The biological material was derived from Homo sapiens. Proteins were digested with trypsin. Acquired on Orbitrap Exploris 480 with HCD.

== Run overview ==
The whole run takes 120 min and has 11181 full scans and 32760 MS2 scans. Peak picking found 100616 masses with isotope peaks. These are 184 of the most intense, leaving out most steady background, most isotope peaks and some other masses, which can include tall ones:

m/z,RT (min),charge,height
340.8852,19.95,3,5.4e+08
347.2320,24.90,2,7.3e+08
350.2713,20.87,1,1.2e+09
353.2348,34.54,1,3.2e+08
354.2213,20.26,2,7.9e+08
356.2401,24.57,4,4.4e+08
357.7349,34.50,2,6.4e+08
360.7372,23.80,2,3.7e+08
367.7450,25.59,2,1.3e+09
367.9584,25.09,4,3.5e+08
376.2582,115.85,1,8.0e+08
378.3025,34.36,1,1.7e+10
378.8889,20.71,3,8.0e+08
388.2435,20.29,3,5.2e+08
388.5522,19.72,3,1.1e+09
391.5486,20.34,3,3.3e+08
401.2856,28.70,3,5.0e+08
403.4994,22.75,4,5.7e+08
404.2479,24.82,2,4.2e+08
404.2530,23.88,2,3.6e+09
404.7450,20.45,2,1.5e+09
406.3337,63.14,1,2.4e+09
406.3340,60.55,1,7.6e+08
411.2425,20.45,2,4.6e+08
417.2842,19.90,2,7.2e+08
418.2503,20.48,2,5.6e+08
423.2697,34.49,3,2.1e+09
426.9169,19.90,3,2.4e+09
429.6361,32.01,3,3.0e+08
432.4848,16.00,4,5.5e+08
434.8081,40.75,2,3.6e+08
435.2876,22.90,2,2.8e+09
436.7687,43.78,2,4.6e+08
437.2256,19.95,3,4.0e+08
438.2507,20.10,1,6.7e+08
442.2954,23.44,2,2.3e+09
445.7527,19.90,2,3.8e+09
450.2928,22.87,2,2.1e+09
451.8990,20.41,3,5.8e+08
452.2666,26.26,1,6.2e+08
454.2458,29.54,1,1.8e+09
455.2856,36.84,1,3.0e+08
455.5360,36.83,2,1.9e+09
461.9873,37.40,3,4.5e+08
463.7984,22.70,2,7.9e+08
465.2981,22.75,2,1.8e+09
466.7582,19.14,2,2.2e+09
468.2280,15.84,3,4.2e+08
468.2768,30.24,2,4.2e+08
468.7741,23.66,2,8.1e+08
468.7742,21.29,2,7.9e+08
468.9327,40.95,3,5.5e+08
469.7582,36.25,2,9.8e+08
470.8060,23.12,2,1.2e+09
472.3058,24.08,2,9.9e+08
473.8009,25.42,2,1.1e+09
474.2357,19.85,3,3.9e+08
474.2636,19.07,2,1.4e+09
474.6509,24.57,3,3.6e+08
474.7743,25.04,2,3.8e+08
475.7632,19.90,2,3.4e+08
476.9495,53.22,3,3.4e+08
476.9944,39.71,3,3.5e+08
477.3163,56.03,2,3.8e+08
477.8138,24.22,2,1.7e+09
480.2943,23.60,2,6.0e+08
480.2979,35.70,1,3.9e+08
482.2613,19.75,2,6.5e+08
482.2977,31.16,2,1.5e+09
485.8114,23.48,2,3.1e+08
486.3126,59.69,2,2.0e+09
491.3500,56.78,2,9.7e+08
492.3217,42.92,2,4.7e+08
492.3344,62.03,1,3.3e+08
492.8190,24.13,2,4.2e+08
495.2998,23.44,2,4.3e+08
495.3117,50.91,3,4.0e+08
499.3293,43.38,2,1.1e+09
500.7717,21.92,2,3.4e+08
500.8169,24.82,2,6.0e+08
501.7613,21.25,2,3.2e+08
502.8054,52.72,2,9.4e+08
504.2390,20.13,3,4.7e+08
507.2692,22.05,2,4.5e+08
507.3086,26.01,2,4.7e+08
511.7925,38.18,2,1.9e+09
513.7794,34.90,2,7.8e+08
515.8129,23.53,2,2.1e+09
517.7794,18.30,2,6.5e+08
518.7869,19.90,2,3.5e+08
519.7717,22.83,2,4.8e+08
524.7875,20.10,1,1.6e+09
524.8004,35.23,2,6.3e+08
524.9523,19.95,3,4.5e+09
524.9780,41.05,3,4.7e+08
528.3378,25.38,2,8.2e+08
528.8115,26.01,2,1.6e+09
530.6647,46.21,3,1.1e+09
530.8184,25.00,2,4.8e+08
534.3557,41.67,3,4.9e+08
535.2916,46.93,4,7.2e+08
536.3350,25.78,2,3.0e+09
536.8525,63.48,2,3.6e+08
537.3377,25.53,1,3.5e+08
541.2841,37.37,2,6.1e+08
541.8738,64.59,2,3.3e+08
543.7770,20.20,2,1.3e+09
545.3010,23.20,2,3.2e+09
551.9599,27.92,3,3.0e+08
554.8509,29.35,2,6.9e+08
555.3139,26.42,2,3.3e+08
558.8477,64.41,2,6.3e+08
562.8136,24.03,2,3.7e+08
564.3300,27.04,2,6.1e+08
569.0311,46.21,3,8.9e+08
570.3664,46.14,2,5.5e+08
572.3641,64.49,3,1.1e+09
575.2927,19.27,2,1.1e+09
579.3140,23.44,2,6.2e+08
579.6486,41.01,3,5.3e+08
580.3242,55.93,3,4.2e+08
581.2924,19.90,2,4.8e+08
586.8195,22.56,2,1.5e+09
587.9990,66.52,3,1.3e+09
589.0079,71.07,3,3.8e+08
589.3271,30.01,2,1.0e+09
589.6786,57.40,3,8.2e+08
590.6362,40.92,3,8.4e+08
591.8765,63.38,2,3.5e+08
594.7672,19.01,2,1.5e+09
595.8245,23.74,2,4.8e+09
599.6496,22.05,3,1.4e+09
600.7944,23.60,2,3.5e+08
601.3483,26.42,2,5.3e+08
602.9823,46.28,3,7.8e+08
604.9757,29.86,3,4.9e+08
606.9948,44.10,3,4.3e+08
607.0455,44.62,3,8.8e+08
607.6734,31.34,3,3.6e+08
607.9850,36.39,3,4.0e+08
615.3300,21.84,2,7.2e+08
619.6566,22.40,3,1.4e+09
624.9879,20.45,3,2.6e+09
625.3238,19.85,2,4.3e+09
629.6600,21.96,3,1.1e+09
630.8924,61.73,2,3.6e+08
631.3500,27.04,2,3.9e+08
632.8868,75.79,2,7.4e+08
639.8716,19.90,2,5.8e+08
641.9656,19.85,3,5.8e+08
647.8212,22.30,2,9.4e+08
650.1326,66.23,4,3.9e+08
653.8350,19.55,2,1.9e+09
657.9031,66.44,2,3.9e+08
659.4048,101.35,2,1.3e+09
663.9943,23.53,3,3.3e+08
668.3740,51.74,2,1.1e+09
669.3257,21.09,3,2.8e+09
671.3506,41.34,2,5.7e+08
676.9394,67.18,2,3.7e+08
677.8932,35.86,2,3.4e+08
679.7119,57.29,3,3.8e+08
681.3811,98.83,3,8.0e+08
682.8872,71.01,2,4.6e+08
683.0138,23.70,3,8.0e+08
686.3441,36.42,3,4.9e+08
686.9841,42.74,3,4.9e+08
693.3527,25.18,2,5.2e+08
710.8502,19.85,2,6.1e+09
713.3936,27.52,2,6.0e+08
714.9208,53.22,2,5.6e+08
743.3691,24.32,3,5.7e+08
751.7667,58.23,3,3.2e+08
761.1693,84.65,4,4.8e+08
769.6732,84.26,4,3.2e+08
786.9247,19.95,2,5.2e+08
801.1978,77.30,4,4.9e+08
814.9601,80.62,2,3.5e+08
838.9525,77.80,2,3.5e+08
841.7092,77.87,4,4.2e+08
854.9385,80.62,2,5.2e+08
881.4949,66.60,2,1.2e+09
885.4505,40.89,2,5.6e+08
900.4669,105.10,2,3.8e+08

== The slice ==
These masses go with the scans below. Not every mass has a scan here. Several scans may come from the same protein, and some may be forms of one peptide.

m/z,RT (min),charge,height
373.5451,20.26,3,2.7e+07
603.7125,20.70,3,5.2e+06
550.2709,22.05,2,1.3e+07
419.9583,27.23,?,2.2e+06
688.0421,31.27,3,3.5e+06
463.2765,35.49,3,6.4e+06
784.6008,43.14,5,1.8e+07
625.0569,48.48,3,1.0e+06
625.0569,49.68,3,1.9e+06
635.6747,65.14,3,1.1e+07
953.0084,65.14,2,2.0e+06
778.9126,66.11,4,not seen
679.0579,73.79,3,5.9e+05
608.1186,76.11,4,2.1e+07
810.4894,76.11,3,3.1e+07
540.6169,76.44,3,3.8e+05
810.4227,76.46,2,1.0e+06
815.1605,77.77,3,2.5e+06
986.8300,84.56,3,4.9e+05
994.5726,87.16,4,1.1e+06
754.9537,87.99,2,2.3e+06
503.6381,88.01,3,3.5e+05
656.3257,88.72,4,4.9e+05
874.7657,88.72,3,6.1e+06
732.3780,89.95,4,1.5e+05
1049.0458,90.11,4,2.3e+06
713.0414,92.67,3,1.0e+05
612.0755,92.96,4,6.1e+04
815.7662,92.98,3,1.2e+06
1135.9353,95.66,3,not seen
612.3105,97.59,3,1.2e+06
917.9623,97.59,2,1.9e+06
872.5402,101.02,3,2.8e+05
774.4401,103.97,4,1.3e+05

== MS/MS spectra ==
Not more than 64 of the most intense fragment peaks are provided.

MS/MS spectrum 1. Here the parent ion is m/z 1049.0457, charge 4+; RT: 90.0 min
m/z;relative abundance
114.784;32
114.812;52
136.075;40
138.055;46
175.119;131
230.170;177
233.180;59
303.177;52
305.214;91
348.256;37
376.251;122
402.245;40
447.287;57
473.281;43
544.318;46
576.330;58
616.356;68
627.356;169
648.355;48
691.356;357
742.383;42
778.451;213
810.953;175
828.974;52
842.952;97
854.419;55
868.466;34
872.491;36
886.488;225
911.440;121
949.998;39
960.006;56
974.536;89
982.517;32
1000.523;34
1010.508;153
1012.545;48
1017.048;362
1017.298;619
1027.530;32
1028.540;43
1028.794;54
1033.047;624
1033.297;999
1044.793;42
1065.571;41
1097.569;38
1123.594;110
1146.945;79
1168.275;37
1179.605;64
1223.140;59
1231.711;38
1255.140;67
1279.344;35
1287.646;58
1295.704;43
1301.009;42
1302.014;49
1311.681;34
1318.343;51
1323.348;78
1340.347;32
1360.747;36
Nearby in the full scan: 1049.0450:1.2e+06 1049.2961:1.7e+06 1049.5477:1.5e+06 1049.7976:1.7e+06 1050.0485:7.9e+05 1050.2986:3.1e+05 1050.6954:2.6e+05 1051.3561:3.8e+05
ID: (tmtpro)-AAEDYGVIK(tmtpro)TDM(ox)FQTVDLFEGK(tmtpro)DM(ox)AAVQR (99%)
Protein: Transgelin (TAGLN, Q01995)
Fragment annotation: 1033.297 [precursor-CH4SO++++ isotope] | 1033.047 [precursor-CH4SO++++] | 691.356 [b4] | 886.488 [b11++] | 778.451 [b9++] | 810.953 [y12-CH4SO++] | 627.356 [y6-CH4SO] | 1010.508 [b7] | 175.119 [y1] | 376.251 [b1] | 911.440 [b6] | 1123.594 [b8] | 842.952 [y12++] | 305.214 [cleaved tag] | 616.356 [y9-CH4SO++] | 1255.140 [b17++] | 576.330 [b3] | 447.287 [b2] | 960.006 [b12++] | 854.419 [b5] | 828.974 [b10++] | 303.177 [y2] | 648.355 [y9++] | 544.318 [y5] | 1295.704 [y9] | 473.281 [y4] | 1044.793 [precursor-NH3++++] | 742.383 [y7-CH4SO] | 136.075 [Imm-Y] | 402.245 [y3] | 949.998 [y14++] | 1097.569 [b14++] | 1231.711 [y9-CH4SO] | 348.256 [a1] | 1168.275 [b23+++] | 1360.747 [y10-CH4SO] | 1000.523 [y15++] | 1311.681 [b18++] | 1340.347 [b28+++] | 982.517 [a7]

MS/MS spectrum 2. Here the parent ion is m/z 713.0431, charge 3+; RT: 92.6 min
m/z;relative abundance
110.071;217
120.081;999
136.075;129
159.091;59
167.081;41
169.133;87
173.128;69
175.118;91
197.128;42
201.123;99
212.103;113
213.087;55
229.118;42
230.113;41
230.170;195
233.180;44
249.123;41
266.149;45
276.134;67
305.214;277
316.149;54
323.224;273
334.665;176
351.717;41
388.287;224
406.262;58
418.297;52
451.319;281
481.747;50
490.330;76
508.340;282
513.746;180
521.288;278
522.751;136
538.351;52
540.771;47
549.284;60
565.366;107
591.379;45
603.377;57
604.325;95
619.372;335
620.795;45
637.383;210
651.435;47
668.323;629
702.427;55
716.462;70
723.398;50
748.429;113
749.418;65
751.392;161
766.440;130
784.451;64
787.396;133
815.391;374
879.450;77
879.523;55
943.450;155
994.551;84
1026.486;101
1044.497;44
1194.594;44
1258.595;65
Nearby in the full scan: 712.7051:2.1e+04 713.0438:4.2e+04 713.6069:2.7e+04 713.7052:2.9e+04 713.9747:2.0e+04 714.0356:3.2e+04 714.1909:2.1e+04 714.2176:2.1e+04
ID: no peptide assigned

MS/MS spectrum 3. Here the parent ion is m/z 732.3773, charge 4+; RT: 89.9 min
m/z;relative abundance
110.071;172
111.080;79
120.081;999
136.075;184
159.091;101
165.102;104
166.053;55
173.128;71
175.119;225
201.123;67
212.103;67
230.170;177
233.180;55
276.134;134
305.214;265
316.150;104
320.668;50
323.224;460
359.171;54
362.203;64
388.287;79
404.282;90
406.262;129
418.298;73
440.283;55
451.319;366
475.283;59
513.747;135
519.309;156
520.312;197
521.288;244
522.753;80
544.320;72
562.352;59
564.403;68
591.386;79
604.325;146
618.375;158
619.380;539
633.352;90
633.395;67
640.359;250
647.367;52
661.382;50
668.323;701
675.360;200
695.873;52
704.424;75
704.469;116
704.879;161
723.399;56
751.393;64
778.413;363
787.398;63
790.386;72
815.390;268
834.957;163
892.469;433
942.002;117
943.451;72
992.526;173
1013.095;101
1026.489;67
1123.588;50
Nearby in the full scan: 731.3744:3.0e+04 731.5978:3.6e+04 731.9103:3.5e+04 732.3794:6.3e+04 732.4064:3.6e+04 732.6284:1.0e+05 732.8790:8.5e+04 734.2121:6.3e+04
ID: (tmtpro)-TDM(ox)FQTVDLFEGK(tmtpro)DMAAVQR (99%)
Protein: Transgelin (TAGLN, Q01995)
Fragment annotation: 120.081 [Imm-F] | 668.323 [b3] | 892.469 [y13++] | 778.413 [y11++] | 815.390 [b4] | 305.214 [cleaved tag] | 640.359 [y9++] | 521.288 [b2] | 175.119 [y1] | 675.360 [y6] | 992.526 [y15++] | 834.957 [y12++] | 704.879 [y10++] | 604.325 [b3-CH4SO] | 276.134 [internal FQ] | 406.262 [b1] | 942.002 [y14++] | 316.150 [internal TVD] | 943.451 [b5] | 790.386 [y7] | 544.320 [y5] | 173.128 [internal TV-CO] | 1026.489 [b6-H2O] | 201.123 [internal TV] | 751.393 [b4-CH4SO] | 787.398 [a4] | 695.873 [y10-H2O++]

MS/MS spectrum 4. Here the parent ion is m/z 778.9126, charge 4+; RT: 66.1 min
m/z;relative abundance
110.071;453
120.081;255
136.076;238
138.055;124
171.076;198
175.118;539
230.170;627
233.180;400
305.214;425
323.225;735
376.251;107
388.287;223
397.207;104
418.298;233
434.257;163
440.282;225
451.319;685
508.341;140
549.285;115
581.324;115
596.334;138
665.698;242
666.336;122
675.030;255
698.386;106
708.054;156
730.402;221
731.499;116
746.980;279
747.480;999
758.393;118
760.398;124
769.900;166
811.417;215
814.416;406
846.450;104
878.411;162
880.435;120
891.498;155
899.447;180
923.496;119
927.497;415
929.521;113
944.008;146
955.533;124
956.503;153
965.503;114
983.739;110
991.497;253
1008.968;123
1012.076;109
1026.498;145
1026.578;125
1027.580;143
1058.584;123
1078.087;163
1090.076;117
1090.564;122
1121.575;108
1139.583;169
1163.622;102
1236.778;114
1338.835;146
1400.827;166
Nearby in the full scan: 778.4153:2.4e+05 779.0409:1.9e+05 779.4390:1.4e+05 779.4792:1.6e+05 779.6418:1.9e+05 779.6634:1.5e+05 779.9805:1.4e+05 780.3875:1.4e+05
ID: (tmtpro)-EFTESQLQEGK(tmtpro)HVIGLQM(ox)GSNR (90%)
Protein: Transgelin (TAGLN, Q01995)
Fragment annotation: 175.118 [y1] | 110.071 [Imm-H] | 305.214 [cleaved tag] | 927.497 [y9-CH4SO] | 814.416 [y8-CH4SO] | 675.030 [b12+++] | 120.081 [Imm-F] | 991.497 [y9] | 811.417 [b4] | 1139.583 [b7] | 434.257 [b1] | 878.411 [y8] | 708.054 [b13+++] | 891.498 [y14-CH4SO++] | 1026.498 [b6] | 1090.564 [y10] | 880.435 [b5-H2O] | 923.496 [y14++] | 581.324 [b2] | 1121.575 [b7-H2O] | 1163.622 [y11-CH4SO]

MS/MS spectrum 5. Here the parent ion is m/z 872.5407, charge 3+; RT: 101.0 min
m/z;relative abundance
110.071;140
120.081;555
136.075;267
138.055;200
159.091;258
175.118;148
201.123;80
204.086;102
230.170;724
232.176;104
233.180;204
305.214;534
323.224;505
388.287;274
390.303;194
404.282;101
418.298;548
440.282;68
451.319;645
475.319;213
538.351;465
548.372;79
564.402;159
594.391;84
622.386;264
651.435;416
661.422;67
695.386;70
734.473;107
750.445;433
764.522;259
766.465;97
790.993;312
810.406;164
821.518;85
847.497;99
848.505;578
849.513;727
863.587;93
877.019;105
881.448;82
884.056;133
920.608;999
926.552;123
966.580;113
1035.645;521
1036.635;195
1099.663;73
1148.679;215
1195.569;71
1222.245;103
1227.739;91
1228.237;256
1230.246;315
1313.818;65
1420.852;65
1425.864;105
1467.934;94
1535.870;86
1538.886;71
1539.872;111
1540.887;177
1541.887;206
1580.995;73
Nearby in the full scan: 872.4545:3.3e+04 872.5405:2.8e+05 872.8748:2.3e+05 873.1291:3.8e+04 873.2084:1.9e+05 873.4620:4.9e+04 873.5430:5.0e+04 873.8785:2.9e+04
ID: (tmtpro)-LGFQVWLK(tmtpro)N(deam)GVILSK(tmtpro) (99%)
Protein: Transgelin (TAGLN, Q01995)
Fragment annotation: 920.608 [y6] | 849.513 [b5] | 451.319 [y1] | 848.505 [b9++] | 120.081 [Imm-F] | 418.298 [b1] | 305.214 [cleaved tag] | 1035.645 [y7] | 538.351 [y2] | 750.445 [b4] | 651.435 [y3] | 790.993 [b8++] | 622.386 [b3] | 764.522 [y4] | 159.091 [Imm-W] | 1148.679 [b7] | 475.319 [b2] | 390.303 [a1] | 884.056 [y10++] | 926.552 [b11++] | 734.473 [y8++] | 877.019 [b10++] | 847.497 [internal WLK(tmtpro)N(deam)] | 1467.934 [y8] | 863.587 [y5] | 821.518 [a5] | 594.391 [a3] | 201.123 [internal LS] | 1099.663 [y14++] | 661.422 [internal LK(tmtpro)N(deam)]

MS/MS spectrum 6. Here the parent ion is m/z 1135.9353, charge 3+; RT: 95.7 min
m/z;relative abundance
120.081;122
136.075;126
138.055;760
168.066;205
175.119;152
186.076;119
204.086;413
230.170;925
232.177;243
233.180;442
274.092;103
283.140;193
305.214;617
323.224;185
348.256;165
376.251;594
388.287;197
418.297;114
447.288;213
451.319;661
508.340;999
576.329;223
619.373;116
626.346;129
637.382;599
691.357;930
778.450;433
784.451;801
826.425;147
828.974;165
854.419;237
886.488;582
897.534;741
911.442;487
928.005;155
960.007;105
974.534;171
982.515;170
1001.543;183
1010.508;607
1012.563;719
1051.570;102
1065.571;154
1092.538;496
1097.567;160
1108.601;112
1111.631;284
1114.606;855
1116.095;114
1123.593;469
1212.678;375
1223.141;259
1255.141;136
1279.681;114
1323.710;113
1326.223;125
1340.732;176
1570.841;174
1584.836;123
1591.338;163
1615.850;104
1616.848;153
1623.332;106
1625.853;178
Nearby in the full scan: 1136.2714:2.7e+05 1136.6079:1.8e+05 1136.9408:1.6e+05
Against scan 1, the neutral mass is about 787.37 Da lighter. Shared peaks include that scan's b7, b8, b9++, b10++, b11++, b12++, b14++ and b17++. Shifted by that mass: that scan's y9 to 508.340 (y2 here).
ID: (tmtpro)-AAEDYGVIK(tmtpro)TDM(ox)FQTVDLFEGK(tmtpro) (99%)
Protein: Transgelin (TAGLN, Q01995)
Fragment annotation: 508.340 [y2] | 691.357 [b4] | 1114.606 [precursor-CH4SO+++] | 784.451 [y4] | 897.534 [y5] | 1012.563 [y6] | 451.319 [y1] | 305.214 [cleaved tag] | 1010.508 [b7] | 637.382 [y3] | 376.251 [b1] | 886.488 [b11++] | 911.442 [b6] | 1123.593 [b8] | 778.450 [b9++] | 1212.678 [y8] | 1111.631 [y7] | 854.419 [b5] | 576.329 [b3] | 447.288 [b2] | 1340.732 [y9] | 1570.841 [y11-CH4SO] | 982.515 [a7] | 828.974 [b10++] | 348.256 [a1] | 1097.567 [b14++] | 826.425 [a5] | 1255.141 [b17++] | 136.075 [Imm-Y] | 120.081 [Imm-F] | 619.373 [y3-H2O] | 1323.710 [y9-NH3] | 960.007 [b12++]

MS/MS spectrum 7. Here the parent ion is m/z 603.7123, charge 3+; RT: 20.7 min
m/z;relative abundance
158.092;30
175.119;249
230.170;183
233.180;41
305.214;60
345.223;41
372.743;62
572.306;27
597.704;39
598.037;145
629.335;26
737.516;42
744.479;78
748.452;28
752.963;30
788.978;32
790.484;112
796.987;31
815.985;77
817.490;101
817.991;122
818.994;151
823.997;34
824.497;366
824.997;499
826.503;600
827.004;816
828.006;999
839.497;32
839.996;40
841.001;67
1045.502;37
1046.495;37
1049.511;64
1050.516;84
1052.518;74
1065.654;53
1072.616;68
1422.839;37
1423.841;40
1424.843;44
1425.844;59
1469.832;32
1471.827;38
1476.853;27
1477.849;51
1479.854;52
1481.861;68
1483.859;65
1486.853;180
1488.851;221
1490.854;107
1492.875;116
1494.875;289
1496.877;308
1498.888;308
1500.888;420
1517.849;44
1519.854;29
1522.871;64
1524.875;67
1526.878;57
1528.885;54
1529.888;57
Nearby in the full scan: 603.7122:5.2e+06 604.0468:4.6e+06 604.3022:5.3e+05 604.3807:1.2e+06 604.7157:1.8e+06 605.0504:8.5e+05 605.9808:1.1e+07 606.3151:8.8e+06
ID: (tmtpro)-K(tmtpro)AQEHK(tmtpro)R (80%)
Protein: Transgelin (TAGLN, Q01995), if the peptide is right
Fragment annotation: 175.119 [y1] | 598.037 [precursor-NH3+++] | 744.479 [y3] | 1072.616 [y6] | 372.743 [y3++] | 305.214 [cleaved tag] | 1065.654 [b4] | 737.516 [b1] | 597.704 [precursor-H2O+++] | 158.092 [y1-NH3]

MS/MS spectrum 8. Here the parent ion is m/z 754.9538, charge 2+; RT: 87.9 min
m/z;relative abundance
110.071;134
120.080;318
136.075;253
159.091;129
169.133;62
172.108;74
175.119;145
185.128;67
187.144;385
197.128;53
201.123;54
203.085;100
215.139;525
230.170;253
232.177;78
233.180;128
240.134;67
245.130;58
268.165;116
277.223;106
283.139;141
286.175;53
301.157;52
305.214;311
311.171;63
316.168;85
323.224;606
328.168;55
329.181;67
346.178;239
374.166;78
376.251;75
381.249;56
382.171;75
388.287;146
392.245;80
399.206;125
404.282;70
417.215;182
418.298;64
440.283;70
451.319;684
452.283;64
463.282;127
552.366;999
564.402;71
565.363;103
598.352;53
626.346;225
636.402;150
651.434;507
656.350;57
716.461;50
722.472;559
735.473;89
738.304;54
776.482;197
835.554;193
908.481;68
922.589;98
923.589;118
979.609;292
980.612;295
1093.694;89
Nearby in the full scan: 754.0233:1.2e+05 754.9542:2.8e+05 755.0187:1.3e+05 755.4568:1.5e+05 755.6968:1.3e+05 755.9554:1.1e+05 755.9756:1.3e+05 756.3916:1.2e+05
ID: TLMALGSLAVTK(tmtpro) (99%)
Protein: Transgelin (TAGLN, Q01995)
Fragment annotation: 552.366 [y2] | 451.319 [y1] | 722.472 [y4] | 215.139 [b2] | 651.434 [y3] | 187.144 [a2] | 305.214 [cleaved tag] | 980.612 [y7 isotope] | 979.609 [y7] | 346.178 [b3] | 835.554 [y5] | 417.215 [b4] | 399.206 [b4-H2O] | 203.085 [internal MA] | 922.589 [y6] | 316.168 [internal LMA] | 329.181 [internal ALGS] | 185.128 [internal AL] | 245.130 [internal LM] | 328.168 [b3-H2O] | 201.123 [internal SL] | 197.128 [b2-H2O]

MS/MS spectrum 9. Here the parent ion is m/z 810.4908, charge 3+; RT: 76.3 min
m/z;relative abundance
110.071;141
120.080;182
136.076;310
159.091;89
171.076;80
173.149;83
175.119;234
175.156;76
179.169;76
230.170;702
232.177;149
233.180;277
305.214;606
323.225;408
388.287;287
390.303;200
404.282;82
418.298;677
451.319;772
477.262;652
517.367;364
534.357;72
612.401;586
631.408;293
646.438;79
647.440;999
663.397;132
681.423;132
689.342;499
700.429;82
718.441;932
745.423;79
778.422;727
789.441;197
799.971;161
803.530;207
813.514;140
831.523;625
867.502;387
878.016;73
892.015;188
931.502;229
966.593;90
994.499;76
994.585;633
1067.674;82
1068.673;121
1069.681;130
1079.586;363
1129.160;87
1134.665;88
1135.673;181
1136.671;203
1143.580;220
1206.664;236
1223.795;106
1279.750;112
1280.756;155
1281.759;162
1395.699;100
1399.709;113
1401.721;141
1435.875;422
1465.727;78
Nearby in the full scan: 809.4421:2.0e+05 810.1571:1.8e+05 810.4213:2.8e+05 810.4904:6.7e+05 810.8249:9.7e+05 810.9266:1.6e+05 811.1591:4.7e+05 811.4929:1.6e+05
ID: (tmtpro)-LVNSLYPDGSK(tmtpro)PVK(tmtpro) (99%)
Protein: Transgelin (TAGLN, Q01995)
Fragment annotation: 647.440 [y3] | 718.441 [b4] | 451.319 [y1] | 418.298 [b1] | 994.585 [b6] | 831.523 [b5] | 305.214 [cleaved tag] | 612.401 [y6++] | 1435.875 [y8] | 517.367 [b2] | 136.076 [Imm-Y] | 631.408 [b3] | 1206.664 [b8] | 803.530 [a5] | 390.303 [a1] | 789.441 [internal PDGSK(tmtpro)] | 892.015 [b11++] | 799.971 [y9++] | 813.514 [b5-H2O] | 1223.795 [y6] | 966.593 [a6] | 700.429 [b4-H2O]

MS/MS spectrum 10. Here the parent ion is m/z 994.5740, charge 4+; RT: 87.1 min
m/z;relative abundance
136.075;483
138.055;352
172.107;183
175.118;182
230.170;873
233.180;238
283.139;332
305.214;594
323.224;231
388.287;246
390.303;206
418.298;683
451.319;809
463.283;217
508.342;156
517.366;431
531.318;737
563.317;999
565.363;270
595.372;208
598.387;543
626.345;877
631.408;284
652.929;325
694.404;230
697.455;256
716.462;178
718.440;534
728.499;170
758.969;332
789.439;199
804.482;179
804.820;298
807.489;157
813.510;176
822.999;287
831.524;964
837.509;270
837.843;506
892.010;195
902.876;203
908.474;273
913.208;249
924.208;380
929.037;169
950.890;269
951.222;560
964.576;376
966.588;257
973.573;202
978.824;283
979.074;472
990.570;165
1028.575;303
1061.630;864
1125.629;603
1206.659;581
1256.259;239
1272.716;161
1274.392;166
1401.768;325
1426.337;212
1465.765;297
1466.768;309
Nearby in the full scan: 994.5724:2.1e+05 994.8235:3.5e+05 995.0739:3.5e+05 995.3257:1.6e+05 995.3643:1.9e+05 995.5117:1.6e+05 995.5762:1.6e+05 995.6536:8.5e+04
Against scan 9, this peptide measures about 1545.82 Da heavier. The peaks in common include that scan's b1, b2, b3, b4, b5, b8, b11++ and y1.
ID: (tmtpro)-LVNSLYPDGSK(tmtpro)PVK(tmtpro)VPENPPSM(ox)VFK(tmtpro) (99%)
Protein: Transgelin (TAGLN, Q01995)
Fragment annotation: 563.317 [y7++] | 831.524 [b5] | 1061.630 [y7-CH4SO] | 451.319 [y1] | 531.318 [y7-CH4SO++] | 418.298 [b1] | 1125.629 [y7] | 305.214 [cleaved tag] | 1206.659 [b8] | 951.222 [b18+++ isotope] | 598.387 [y2] | 718.440 [b4] | 837.843 [b15+++ isotope] | 136.075 [Imm-Y] | 517.366 [b2] | 964.576 [y6-CH4SO] | 1401.768 [y10-CH4SO] | 1466.768 [y10 isotope] | 1028.575 [y6] | 804.820 [b14+++ isotope] | 1465.765 [y10] | 631.408 [b3] | 837.509 [b15+++] | 950.890 [b18+++] | 697.455 [y3] | 390.303 [a1] | 789.439 [internal PDGSK(tmtpro)] | 892.010 [b11++] | 804.482 [b14+++] | 716.462 [internal SK(tmtpro)PV] | 813.510 [b5-H2O] | 728.499 [internal PVK(tmtpro)V]

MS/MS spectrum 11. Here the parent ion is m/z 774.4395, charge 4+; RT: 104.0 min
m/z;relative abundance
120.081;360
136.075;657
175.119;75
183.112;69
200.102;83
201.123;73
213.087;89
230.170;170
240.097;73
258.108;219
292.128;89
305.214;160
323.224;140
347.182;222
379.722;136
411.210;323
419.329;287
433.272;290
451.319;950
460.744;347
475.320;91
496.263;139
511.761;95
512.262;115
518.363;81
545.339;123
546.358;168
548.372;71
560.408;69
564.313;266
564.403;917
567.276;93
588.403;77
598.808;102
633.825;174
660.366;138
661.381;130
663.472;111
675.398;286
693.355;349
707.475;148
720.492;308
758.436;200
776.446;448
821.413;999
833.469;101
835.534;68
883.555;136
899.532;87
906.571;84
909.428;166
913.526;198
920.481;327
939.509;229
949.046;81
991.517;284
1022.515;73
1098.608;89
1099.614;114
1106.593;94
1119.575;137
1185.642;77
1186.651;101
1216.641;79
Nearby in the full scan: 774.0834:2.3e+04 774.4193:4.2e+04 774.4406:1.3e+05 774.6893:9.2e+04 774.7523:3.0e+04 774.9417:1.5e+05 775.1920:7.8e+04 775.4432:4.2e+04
ID: no peptide assigned

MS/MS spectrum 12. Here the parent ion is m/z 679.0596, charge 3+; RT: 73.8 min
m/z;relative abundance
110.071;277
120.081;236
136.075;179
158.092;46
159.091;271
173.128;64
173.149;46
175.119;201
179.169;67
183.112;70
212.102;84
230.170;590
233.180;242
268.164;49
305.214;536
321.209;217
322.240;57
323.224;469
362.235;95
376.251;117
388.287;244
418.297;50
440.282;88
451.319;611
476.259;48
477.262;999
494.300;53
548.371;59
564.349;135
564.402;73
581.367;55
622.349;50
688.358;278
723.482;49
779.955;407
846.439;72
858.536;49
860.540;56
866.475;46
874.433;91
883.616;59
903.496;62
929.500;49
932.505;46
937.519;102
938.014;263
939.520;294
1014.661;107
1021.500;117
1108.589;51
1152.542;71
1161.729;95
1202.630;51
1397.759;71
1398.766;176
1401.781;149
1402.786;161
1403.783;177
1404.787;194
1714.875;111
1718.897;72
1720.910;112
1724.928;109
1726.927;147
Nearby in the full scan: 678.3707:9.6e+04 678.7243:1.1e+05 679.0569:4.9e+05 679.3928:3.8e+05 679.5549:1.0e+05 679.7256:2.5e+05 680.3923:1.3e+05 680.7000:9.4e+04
ID: (tmtpro)-GDPNWFMK(tmtpro)K(tmtpro) (99%)
Protein: Transgelin (TAGLN, Q01995)
Fragment annotation: 477.262 [b2] | 451.319 [y1] | 305.214 [cleaved tag] | 779.955 [y7++] | 688.358 [b4] | 159.091 [Imm-W] | 120.081 [Imm-F] | 1021.500 [b6] | 1014.661 [y3] | 362.235 [b1] | 1161.729 [y4] | 874.433 [b5] | 846.439 [a5] | 1152.542 [b7] | 883.616 [y2] | 581.367 [y4++] | 1108.589 [internal PNWFMK(tmtpro)]

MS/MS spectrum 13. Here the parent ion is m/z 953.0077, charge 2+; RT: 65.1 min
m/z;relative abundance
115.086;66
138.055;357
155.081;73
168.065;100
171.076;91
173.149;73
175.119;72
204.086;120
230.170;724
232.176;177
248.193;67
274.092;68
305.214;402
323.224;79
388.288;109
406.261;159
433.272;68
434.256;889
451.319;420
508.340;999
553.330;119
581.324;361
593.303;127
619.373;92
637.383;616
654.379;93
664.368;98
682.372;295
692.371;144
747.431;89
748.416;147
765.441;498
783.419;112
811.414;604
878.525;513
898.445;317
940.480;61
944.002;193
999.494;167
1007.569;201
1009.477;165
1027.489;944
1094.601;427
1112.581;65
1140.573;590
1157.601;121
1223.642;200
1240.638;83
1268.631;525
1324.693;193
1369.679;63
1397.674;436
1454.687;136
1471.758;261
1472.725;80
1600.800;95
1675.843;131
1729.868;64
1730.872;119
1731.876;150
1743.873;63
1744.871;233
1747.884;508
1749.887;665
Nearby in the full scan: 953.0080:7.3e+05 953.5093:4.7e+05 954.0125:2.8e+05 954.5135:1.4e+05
Compared with scan 4, the neutral mass is about 1207.62 Da lighter. Shared peaks include that scan's b1, b2 and b4.
ID: (tmtpro)-EFTESQ(deam)LQEGK(tmtpro) (99%)
Protein: Transgelin (TAGLN, Q01995)
Fragment annotation: 508.340 [y2] | 1027.489 [b6] | 434.256 [b1] | 637.383 [y3] | 811.414 [b4] | 1140.573 [b7] | 1268.631 [b8] | 878.525 [y5] | 765.441 [y4] | 1397.674 [b9] | 1094.601 [y7] | 451.319 [y1] | 305.214 [cleaved tag] | 581.324 [b2] | 898.445 [b5] | 682.372 [b3] | 1471.758 [y10] | 1007.569 [y6] | 1223.642 [y8] | 944.002 [precursor-H2O++] | 1324.693 [y9] | 999.494 [a6] | 1009.477 [b6-H2O] | 406.261 [a1] | 748.416 [y4-NH3] | 1454.687 [b10] | 553.330 [a2] | 783.419 [a4] | 664.368 [b3-H2O] | 654.379 [a3] | 619.373 [y3-H2O] | 747.431 [y4-H2O] | 1240.638 [a8] | 1112.581 [a7] | 1369.679 [a9]

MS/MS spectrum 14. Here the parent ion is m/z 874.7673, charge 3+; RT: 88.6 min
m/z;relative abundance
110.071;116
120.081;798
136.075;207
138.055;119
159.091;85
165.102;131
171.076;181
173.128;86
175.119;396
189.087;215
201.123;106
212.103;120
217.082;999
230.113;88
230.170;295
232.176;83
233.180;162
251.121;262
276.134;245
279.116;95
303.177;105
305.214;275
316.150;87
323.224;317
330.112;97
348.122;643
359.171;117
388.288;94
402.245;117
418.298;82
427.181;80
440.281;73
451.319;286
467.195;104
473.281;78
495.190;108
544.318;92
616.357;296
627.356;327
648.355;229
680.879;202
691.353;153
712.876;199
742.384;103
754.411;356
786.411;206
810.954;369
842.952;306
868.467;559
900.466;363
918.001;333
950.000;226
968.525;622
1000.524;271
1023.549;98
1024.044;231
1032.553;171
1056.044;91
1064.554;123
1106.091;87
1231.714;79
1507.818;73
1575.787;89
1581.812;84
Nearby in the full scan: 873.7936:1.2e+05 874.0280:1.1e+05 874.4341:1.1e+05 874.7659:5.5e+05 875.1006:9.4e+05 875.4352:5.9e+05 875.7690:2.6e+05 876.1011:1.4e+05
Against scan 3, the neutral mass is about 304.20 Da lighter. Recurring here: scan 3's y1 and y5. Shifted by that mass: that scan's b2 to 217.082.
ID: TDMFQTVDLFEGK(tmtpro)DM(ox)AAVQR (99%)
Protein: Transgelin (TAGLN, Q01995)
Fragment annotation: 217.082 [b2] | 120.081 [Imm-F] | 348.122 [b3] | 968.525 [y15-CH4SO++] | 868.467 [y13-CH4SO++] | 175.119 [y1] | 810.954 [y12-CH4SO++] | 900.466 [y13++] | 754.411 [y11-CH4SO++] | 918.001 [y14-CH4SO++] | 627.356 [y6-CH4SO] | 842.952 [y12++] | 616.357 [y9-CH4SO++] | 305.214 [cleaved tag] | 1000.524 [y15++] | 251.121 [internal MF-CO] | 276.134 [internal FQ] | 648.355 [y9++] | 950.000 [y14++] | 189.087 [a2] | 786.411 [y11++] | 680.879 [y10-CH4SO++] | 712.876 [y10++] | 1032.553 [y16-CH4SO++] | 691.353 [y6] | 1064.554 [y16++] | 212.103 [internal QT-H2O] | 402.245 [y3] | 495.190 [b4] | 201.123 [internal TV] | 303.177 [y2] | 467.195 [a4] | 742.384 [y7-CH4SO] | 330.112 [b3-H2O] | 279.116 [internal MF] | 544.318 [y5] | 1056.044 [y16-NH3++] | 230.113 [internal QT] | 316.150 [internal TVD] | 173.128 [internal TV-CO] | 1231.714 [y9-CH4SO] | 473.281 [y4] | 1507.818 [y11-CH4SO]

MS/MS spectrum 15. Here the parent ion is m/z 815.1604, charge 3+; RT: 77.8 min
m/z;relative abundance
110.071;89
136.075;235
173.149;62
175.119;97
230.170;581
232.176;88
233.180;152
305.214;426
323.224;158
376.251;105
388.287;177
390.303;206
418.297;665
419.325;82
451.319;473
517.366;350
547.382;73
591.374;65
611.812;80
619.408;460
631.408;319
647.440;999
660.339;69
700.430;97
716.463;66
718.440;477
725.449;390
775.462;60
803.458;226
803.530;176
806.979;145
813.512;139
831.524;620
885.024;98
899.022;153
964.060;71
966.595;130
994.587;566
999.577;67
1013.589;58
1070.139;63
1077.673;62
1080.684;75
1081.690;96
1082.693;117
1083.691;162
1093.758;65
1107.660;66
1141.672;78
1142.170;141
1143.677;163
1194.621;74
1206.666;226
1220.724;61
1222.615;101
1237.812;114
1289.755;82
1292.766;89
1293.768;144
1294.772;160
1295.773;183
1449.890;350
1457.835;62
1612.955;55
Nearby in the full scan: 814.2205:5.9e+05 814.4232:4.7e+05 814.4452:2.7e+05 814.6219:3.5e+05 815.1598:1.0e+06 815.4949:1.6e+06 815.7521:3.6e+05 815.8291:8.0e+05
ID: none found

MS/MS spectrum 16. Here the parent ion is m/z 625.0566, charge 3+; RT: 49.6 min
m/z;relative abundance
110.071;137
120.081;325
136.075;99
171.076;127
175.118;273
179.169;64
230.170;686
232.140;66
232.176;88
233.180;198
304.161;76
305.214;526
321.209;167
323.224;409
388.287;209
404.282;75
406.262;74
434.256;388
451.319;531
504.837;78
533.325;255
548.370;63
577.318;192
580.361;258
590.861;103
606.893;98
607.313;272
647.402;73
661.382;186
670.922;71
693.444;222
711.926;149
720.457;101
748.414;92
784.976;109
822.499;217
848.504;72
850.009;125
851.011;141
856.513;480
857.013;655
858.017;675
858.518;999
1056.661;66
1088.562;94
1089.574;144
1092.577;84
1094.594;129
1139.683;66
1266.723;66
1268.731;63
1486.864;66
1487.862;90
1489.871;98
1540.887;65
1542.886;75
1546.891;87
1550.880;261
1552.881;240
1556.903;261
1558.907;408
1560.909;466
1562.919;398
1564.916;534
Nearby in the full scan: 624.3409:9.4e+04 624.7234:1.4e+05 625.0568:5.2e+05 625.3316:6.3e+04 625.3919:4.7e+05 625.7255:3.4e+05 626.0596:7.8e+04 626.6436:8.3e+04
ID: (tmtpro)-EVQSK(tmtpro)IEK(tmtpro) (99%)
Protein: Transgelin (TAGLN, Q01995)
Fragment annotation: 451.319 [y1] | 305.214 [cleaved tag] | 434.256 [b1] | 580.361 [y2] | 533.325 [b2] | 693.444 [y3] | 661.382 [b3] | 711.926 [b7++] | 590.861 [b5++] | 720.457 [y7++] | 606.893 [y5++] | 748.414 [b4] | 406.262 [a1] | 647.402 [b6++] | 670.922 [y6++]

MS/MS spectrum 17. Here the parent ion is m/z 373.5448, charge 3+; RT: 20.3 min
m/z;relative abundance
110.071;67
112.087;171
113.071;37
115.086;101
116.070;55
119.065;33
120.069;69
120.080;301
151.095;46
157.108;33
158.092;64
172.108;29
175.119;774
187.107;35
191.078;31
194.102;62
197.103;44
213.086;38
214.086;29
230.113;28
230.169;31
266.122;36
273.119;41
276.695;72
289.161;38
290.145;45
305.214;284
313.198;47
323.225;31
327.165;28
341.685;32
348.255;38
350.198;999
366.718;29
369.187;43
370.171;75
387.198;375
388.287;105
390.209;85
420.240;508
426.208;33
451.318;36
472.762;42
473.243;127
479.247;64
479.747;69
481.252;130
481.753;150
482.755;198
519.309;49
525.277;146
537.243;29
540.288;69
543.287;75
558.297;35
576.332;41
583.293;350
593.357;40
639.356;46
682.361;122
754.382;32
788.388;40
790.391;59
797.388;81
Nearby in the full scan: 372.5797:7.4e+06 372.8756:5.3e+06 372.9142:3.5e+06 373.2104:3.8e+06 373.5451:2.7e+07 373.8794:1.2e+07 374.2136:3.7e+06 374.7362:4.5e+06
ID: (tmtpro)-DVGRPDR (99%)
Protein: Transgelin (TAGLN, Q01995)
Fragment annotation: 350.198 [y6++] | 175.119 [y1] | 420.240 [b1] | 387.198 [y3] | 583.293 [y5-NH3] | 305.214 [cleaved tag] | 112.087 [Imm-R-NH3] | 682.361 [y6-NH3] | 370.171 [y3-NH3] | 158.092 [y1-NH3] | 194.102 [y3++] | 519.309 [b2] | 313.198 [internal VGR] | 290.145 [y2] | 369.187 [y3-H2O] | 472.762 [b6++] | 576.332 [b3] | 273.119 [y2-NH3] | 213.086 [internal PD] | 157.108 [y1-H2O] | 426.208 [internal GRPD] | 341.685 [y6-NH3++] | 366.718 [b4++]

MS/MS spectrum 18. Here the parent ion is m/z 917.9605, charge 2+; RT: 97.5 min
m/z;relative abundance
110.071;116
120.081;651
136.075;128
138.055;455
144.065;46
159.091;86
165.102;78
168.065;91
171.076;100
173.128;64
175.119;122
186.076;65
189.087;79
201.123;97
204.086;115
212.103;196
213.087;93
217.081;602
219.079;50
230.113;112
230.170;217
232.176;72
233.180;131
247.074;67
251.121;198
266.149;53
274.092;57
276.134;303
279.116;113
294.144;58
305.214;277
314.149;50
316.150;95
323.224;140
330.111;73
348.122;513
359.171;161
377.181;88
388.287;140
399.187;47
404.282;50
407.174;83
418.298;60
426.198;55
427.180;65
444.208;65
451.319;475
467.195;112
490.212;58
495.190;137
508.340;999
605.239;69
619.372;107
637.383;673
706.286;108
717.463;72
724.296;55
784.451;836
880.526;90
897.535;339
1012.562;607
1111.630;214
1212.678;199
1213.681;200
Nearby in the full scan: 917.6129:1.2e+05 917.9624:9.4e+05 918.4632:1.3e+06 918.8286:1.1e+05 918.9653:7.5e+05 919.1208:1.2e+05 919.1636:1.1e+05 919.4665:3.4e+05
Against scan 14, this peptide measures about 787.37 Da lighter. Recurring here: that scan's b2, b3 and b4.
ID: TDMFQTVDLFEGK(tmtpro) (99%)
Protein: Transgelin (TAGLN, Q01995)
Fragment annotation: 508.340 [y2] | 784.451 [y4] | 637.383 [y3] | 120.081 [Imm-F] | 1012.562 [y6] | 217.081 [b2] | 348.122 [b3] | 451.319 [y1] | 897.535 [y5] | 276.134 [internal FQ] | 305.214 [cleaved tag] | 1111.630 [y7] | 1213.681 [y8 isotope] | 1212.678 [y8] | 251.121 [internal MF-CO] | 212.103 [internal QT-H2O] | 359.171 [internal FQT-H2O] | 495.190 [b4] | 279.116 [internal MF] | 230.113 [internal QT] | 467.195 [a4] | 706.286 [b6-H2O] | 619.372 [y3-H2O] | 201.123 [internal TV] | 316.150 [internal TVD] | 377.181 [internal FQT] | 407.174 [internal MFQ] | 189.087 [a2] | 330.111 [b3-H2O] | 605.239 [b5-H2O] | 247.074 [internal DM] | 444.208 [internal QTVD] | 173.128 [internal TV-CO] | 724.296 [b6] | 219.079 [internal DM-CO]

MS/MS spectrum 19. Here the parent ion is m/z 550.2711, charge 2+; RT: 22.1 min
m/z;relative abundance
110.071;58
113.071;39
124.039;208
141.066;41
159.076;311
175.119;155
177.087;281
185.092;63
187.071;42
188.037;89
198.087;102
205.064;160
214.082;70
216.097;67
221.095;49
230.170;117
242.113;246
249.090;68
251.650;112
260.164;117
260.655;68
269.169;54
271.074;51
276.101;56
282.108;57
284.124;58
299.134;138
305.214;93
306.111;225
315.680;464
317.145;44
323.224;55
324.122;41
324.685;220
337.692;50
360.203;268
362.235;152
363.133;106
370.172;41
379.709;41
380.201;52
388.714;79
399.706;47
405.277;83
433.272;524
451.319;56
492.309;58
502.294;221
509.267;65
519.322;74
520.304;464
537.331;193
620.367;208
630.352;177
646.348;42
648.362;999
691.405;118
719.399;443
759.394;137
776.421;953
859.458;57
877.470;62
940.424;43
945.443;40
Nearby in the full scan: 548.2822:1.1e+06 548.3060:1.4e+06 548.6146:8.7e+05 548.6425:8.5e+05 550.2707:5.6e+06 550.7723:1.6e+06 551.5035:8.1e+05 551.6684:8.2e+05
ID: (tmtpro)-GASQAGM(ox)TG (99%)
Protein: Transgelin (TAGLN, Q01995) (or a close relative)
Fragment annotation: 648.362 [b4] | 776.421 [b6] | 433.272 [b2] | 520.304 [b3] | 719.399 [b5] | 159.076 [y2-H2O] | 177.087 [y2] | 306.111 [y3-H2O] | 502.294 [b3-H2O] | 620.367 [a4] | 630.352 [b4-H2O] | 205.064 [internal GM(ox)] | 362.235 [b1] | 759.394 [b6-NH3] | 691.405 [a5] | 363.133 [y4-H2O] | 198.087 [internal SQ-H2O] | 305.214 [cleaved tag] | 405.277 [a2] | 249.090 [internal M(ox)T] | 216.097 [internal SQ] | 492.309 [a3] | 859.458 [b7-CH4SO] | 276.101 [internal AGM(ox)] | 221.095 [internal M(ox)T-CO] | 317.145 [y4-CH4SO] | 324.122 [y3]

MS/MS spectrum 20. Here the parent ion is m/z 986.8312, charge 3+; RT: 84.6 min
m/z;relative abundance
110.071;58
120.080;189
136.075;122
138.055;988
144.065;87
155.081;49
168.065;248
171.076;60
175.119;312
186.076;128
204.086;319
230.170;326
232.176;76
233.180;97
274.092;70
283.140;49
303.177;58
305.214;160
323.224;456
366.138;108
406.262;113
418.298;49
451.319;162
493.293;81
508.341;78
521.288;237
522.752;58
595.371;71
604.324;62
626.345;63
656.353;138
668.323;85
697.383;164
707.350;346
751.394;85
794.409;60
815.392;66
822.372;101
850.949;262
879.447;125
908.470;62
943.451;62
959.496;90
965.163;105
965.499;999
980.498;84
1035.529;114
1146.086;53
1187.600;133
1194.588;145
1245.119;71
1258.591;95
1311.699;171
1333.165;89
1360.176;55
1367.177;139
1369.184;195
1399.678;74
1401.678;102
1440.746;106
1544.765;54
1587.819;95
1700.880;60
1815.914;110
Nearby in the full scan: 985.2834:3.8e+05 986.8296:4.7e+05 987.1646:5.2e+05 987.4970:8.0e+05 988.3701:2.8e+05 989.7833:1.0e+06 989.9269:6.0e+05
Compared with scan 3, the neutral mass is about 31.99 Da heavier. Shared peaks include that scan's b1, b2, b3, b4, b5 and y1. Shifted by that mass, divided by the ion's charge: scan 3's y6 to 707.350, y7 to 822.372, y9++ to 656.353, y11++ to 794.409, y12++ to 850.949.
ID: (tmtpro)-TDM(ox)FQTVDLFEGK(tmtpro)DM(diox)AAVQR (85%)
Protein: Transgelin (TAGLN, Q01995)
Fragment annotation: 965.499 [precursor-CH4SO+++] | 707.350 [y6] | 175.119 [y1] | 850.949 [y12++] | 521.288 [b2] | 120.080 [Imm-F] | 1311.699 [y9] | 305.214 [cleaved tag] | 1194.588 [b8-CH4SO] | 656.353 [y9++] | 879.447 [b5-CH4SO] | 406.262 [b1] | 1815.914 [y13] | 1440.746 [y10] | 822.372 [y7] | 1258.591 [b8] | 1587.819 [y11] | 668.323 [b3] | 751.394 [b4-CH4SO] | 980.498 [b6-CH4SO] | 493.293 [a2] | 815.392 [b4] | 908.470 [y13++] | 943.451 [b5] | 604.324 [b3-CH4SO] | 1700.880 [y12] | 794.409 [y11++] | 303.177 [y2] | 1146.086 [y17++]

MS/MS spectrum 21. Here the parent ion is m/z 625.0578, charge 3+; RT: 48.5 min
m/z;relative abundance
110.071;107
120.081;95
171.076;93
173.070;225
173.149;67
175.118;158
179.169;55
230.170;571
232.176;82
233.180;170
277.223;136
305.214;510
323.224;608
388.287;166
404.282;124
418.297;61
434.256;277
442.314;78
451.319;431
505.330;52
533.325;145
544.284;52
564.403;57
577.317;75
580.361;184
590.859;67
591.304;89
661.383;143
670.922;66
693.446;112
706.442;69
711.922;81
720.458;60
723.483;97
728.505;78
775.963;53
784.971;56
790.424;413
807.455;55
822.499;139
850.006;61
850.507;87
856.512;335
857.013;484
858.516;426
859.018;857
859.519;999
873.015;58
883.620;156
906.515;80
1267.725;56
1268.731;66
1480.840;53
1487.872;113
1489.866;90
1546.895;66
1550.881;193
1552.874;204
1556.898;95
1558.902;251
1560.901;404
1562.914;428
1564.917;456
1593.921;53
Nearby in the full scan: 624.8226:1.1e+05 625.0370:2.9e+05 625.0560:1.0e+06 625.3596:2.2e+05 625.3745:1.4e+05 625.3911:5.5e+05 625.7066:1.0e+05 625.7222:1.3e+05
The same precursor as scan 16. Shared peaks include that scan's b3, b5++, b7++, y1, y2, y3, y6++ and y7++.
ID: (tmtpro)-EVQSK(tmtpro)IEK(tmtpro) (90%)
Protein: Transgelin (TAGLN, Q01995)
Fragment annotation: 305.214 [cleaved tag] | 451.319 [y1] | 434.256 [b1] | 580.361 [y2] | 533.325 [b2] | 661.383 [b3] | 693.446 [y3] | 711.922 [b7++] | 590.859 [b5++] | 670.922 [y6++] | 720.458 [y7++] | 505.330 [a2]

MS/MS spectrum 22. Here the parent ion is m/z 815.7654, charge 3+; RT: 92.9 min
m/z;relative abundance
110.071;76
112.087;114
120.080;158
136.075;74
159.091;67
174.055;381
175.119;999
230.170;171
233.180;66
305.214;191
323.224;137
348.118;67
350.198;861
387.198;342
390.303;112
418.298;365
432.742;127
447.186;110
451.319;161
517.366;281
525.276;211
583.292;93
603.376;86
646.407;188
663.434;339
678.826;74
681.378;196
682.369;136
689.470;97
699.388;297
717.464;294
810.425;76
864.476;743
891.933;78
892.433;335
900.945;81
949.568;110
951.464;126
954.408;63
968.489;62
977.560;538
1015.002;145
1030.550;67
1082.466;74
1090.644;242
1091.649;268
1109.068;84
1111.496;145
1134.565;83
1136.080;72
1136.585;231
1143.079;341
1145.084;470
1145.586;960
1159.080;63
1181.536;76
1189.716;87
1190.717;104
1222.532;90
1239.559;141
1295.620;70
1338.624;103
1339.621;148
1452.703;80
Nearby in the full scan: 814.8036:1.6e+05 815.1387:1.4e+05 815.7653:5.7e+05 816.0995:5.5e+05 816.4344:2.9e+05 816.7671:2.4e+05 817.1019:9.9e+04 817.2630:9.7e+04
Relative to scan 17, this peptide measures about 1326.66 Da heavier. Recurring here: that scan's y1, y3 and y6++. Shifted by that mass, divided by the ion's charge: scan 17's b6++ to 1136.080 (b17++ here).
ID: (tmtpro)-LVEW(diox)IIVQC(cam)GPDVGRPDR (90%)
Protein: Transgelin (TAGLN, Q01995)
Fragment annotation: 175.119 [y1] | 350.198 [y6++] | 864.476 [b4] | 977.560 [b5] | 418.298 [b1] | 387.198 [y3] | 699.388 [y6] | 517.366 [b2] | 1091.649 [b6 isotope] | 1090.644 [b6] | 525.276 [internal PDVGR] | 681.378 [y6-H2O] | 305.214 [cleaved tag] | 646.407 [b3] | 1339.621 [y12-NH3 isotope] | 1111.496 [y10-NH3] | 1239.559 [y11-NH3] | 951.464 [y9-NH3] | 112.087 [Imm-R-NH3] | 390.303 [a1] | 949.568 [a5] | 447.186 [internal VEW(diox)] | 1190.717 [b7 isotope] | 1338.624 [y12-NH3] | 583.292 [y5-NH3] | 1189.716 [b7] | 891.933 [y15-NH3++] | 1136.080 [b17++] | 348.118 [internal EW(diox)] | 159.091 [Imm-W] | 968.489 [y9]

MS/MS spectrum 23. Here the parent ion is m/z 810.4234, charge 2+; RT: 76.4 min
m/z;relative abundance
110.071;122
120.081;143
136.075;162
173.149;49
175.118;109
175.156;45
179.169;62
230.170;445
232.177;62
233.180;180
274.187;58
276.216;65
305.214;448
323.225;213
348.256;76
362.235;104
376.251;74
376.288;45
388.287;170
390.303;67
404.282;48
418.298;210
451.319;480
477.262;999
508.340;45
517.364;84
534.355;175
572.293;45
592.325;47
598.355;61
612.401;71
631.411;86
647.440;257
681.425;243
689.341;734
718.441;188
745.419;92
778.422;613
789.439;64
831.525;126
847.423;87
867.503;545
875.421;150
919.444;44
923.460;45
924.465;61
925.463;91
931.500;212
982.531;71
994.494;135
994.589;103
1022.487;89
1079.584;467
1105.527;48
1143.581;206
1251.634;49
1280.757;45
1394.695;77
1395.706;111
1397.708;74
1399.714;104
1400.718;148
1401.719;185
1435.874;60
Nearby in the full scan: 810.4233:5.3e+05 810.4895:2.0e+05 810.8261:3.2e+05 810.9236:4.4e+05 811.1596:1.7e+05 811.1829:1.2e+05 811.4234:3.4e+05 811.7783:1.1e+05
Against scan 12, the neutral mass is about 415.32 Da lighter. Shared peaks include that scan's b1, b2 and y1. Shifted by that mass, divided by the ion's charge: scan 12's y7++ to 572.293 (y6++ here).
ID: (tmtpro)-GDPN(deam)WFM(ox)K(tmtpro) (98%)
Protein: Transgelin (TAGLN, Q01995)
Fragment annotation: 477.262 [b2] | 689.341 [b4] | 778.422 [precursor-CH4SO++] | 867.503 [y4-CH4SO] | 451.319 [y1] | 1079.584 [y6-CH4SO] | 305.214 [cleaved tag] | 681.425 [y3-CH4SO] | 931.500 [y4] | 1143.581 [y6] | 534.355 [y2-CH4SO] | 875.421 [b5] | 120.081 [Imm-F] | 994.494 [a6] | 362.235 [b1] | 745.419 [y3] | 1022.487 [b6] | 847.423 [a5] | 982.531 [y5-CH4SO] | 598.355 [y2] | 1105.527 [b7-CH4SO] | 572.293 [y6++]

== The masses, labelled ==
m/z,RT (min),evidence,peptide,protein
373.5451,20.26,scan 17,(tmtpro)-DVGRPDR,TAGLN
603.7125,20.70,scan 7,(tmtpro)-K(tmtpro)AQEHK(tmtpro)R (uncertain),"TAGLN, if the peptide is right"
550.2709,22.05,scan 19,(tmtpro)-GASQAGM(ox)TG,TAGLN (or a close relative)
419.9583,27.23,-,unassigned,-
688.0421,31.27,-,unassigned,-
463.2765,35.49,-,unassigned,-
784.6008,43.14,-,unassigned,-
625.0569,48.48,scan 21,(tmtpro)-EVQSK(tmtpro)IEK(tmtpro),TAGLN
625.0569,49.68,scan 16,(tmtpro)-EVQSK(tmtpro)IEK(tmtpro),TAGLN
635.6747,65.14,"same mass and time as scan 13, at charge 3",(tmtpro)-EFTESQ(deam)LQEGK(tmtpro),TAGLN
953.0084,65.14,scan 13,(tmtpro)-EFTESQ(deam)LQEGK(tmtpro),TAGLN
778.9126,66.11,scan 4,(tmtpro)-EFTESQLQEGK(tmtpro)HVIGLQM(ox)GSNR,TAGLN
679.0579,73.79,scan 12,(tmtpro)-GDPNWFMK(tmtpro)K(tmtpro),TAGLN
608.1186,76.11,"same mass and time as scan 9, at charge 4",(tmtpro)-LVNSLYPDGSK(tmtpro)PVK(tmtpro),TAGLN
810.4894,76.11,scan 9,(tmtpro)-LVNSLYPDGSK(tmtpro)PVK(tmtpro),TAGLN
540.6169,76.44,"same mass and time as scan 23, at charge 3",(tmtpro)-GDPN(deam)WFM(ox)K(tmtpro),TAGLN
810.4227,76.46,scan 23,(tmtpro)-GDPN(deam)WFM(ox)K(tmtpro),TAGLN
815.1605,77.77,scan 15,unassigned,-
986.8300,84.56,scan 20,(tmtpro)-TDM(ox)FQTVDLFEGK(tmtpro)DM(diox)AAVQR,TAGLN
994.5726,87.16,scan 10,(tmtpro)-LVNSLYPDGSK(tmtpro)PVK(tmtpro)VPENPPSM(ox)VFK(tmtpro),TAGLN
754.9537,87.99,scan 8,TLMALGSLAVTK(tmtpro),TAGLN
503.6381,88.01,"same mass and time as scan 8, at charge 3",TLMALGSLAVTK(tmtpro),TAGLN
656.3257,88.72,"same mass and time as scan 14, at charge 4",TDMFQTVDLFEGK(tmtpro)DM(ox)AAVQR,TAGLN
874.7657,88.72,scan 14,TDMFQTVDLFEGK(tmtpro)DM(ox)AAVQR,TAGLN
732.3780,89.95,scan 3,(tmtpro)-TDM(ox)FQTVDLFEGK(tmtpro)DMAAVQR,TAGLN
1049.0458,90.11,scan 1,(tmtpro)-AAEDYGVIK(tmtpro)TDM(ox)FQTVDLFEGK(tmtpro)DM(ox)AAVQR,TAGLN
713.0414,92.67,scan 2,unassigned,-
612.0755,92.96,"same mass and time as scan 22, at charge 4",(tmtpro)-LVEW(diox)IIVQC(cam)GPDVGRPDR,TAGLN
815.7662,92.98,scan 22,(tmtpro)-LVEW(diox)IIVQC(cam)GPDVGRPDR,TAGLN
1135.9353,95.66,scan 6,(tmtpro)-AAEDYGVIK(tmtpro)TDM(ox)FQTVDLFEGK(tmtpro),TAGLN
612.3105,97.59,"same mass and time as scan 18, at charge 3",TDMFQTVDLFEGK(tmtpro),TAGLN
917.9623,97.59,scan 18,TDMFQTVDLFEGK(tmtpro),TAGLN
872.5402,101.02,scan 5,(tmtpro)-LGFQVWLK(tmtpro)N(deam)GVILSK(tmtpro),TAGLN
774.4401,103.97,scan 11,unassigned,-

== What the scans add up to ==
- Scans 1, 3, 4, 5, 6, 8, 9, 10, 12, 13, 14, 16, 17, 18, 19, 20, 21, 22 and 23: 16 peptides of Transgelin (TAGLN, Q01995). These scans cover residues 13-20, 30-47, 50-89, 100-140, 147-155 and 162-192 of its 201 residues. 1 of the peptides could also come from a close relative. Scan 7 may belong here too.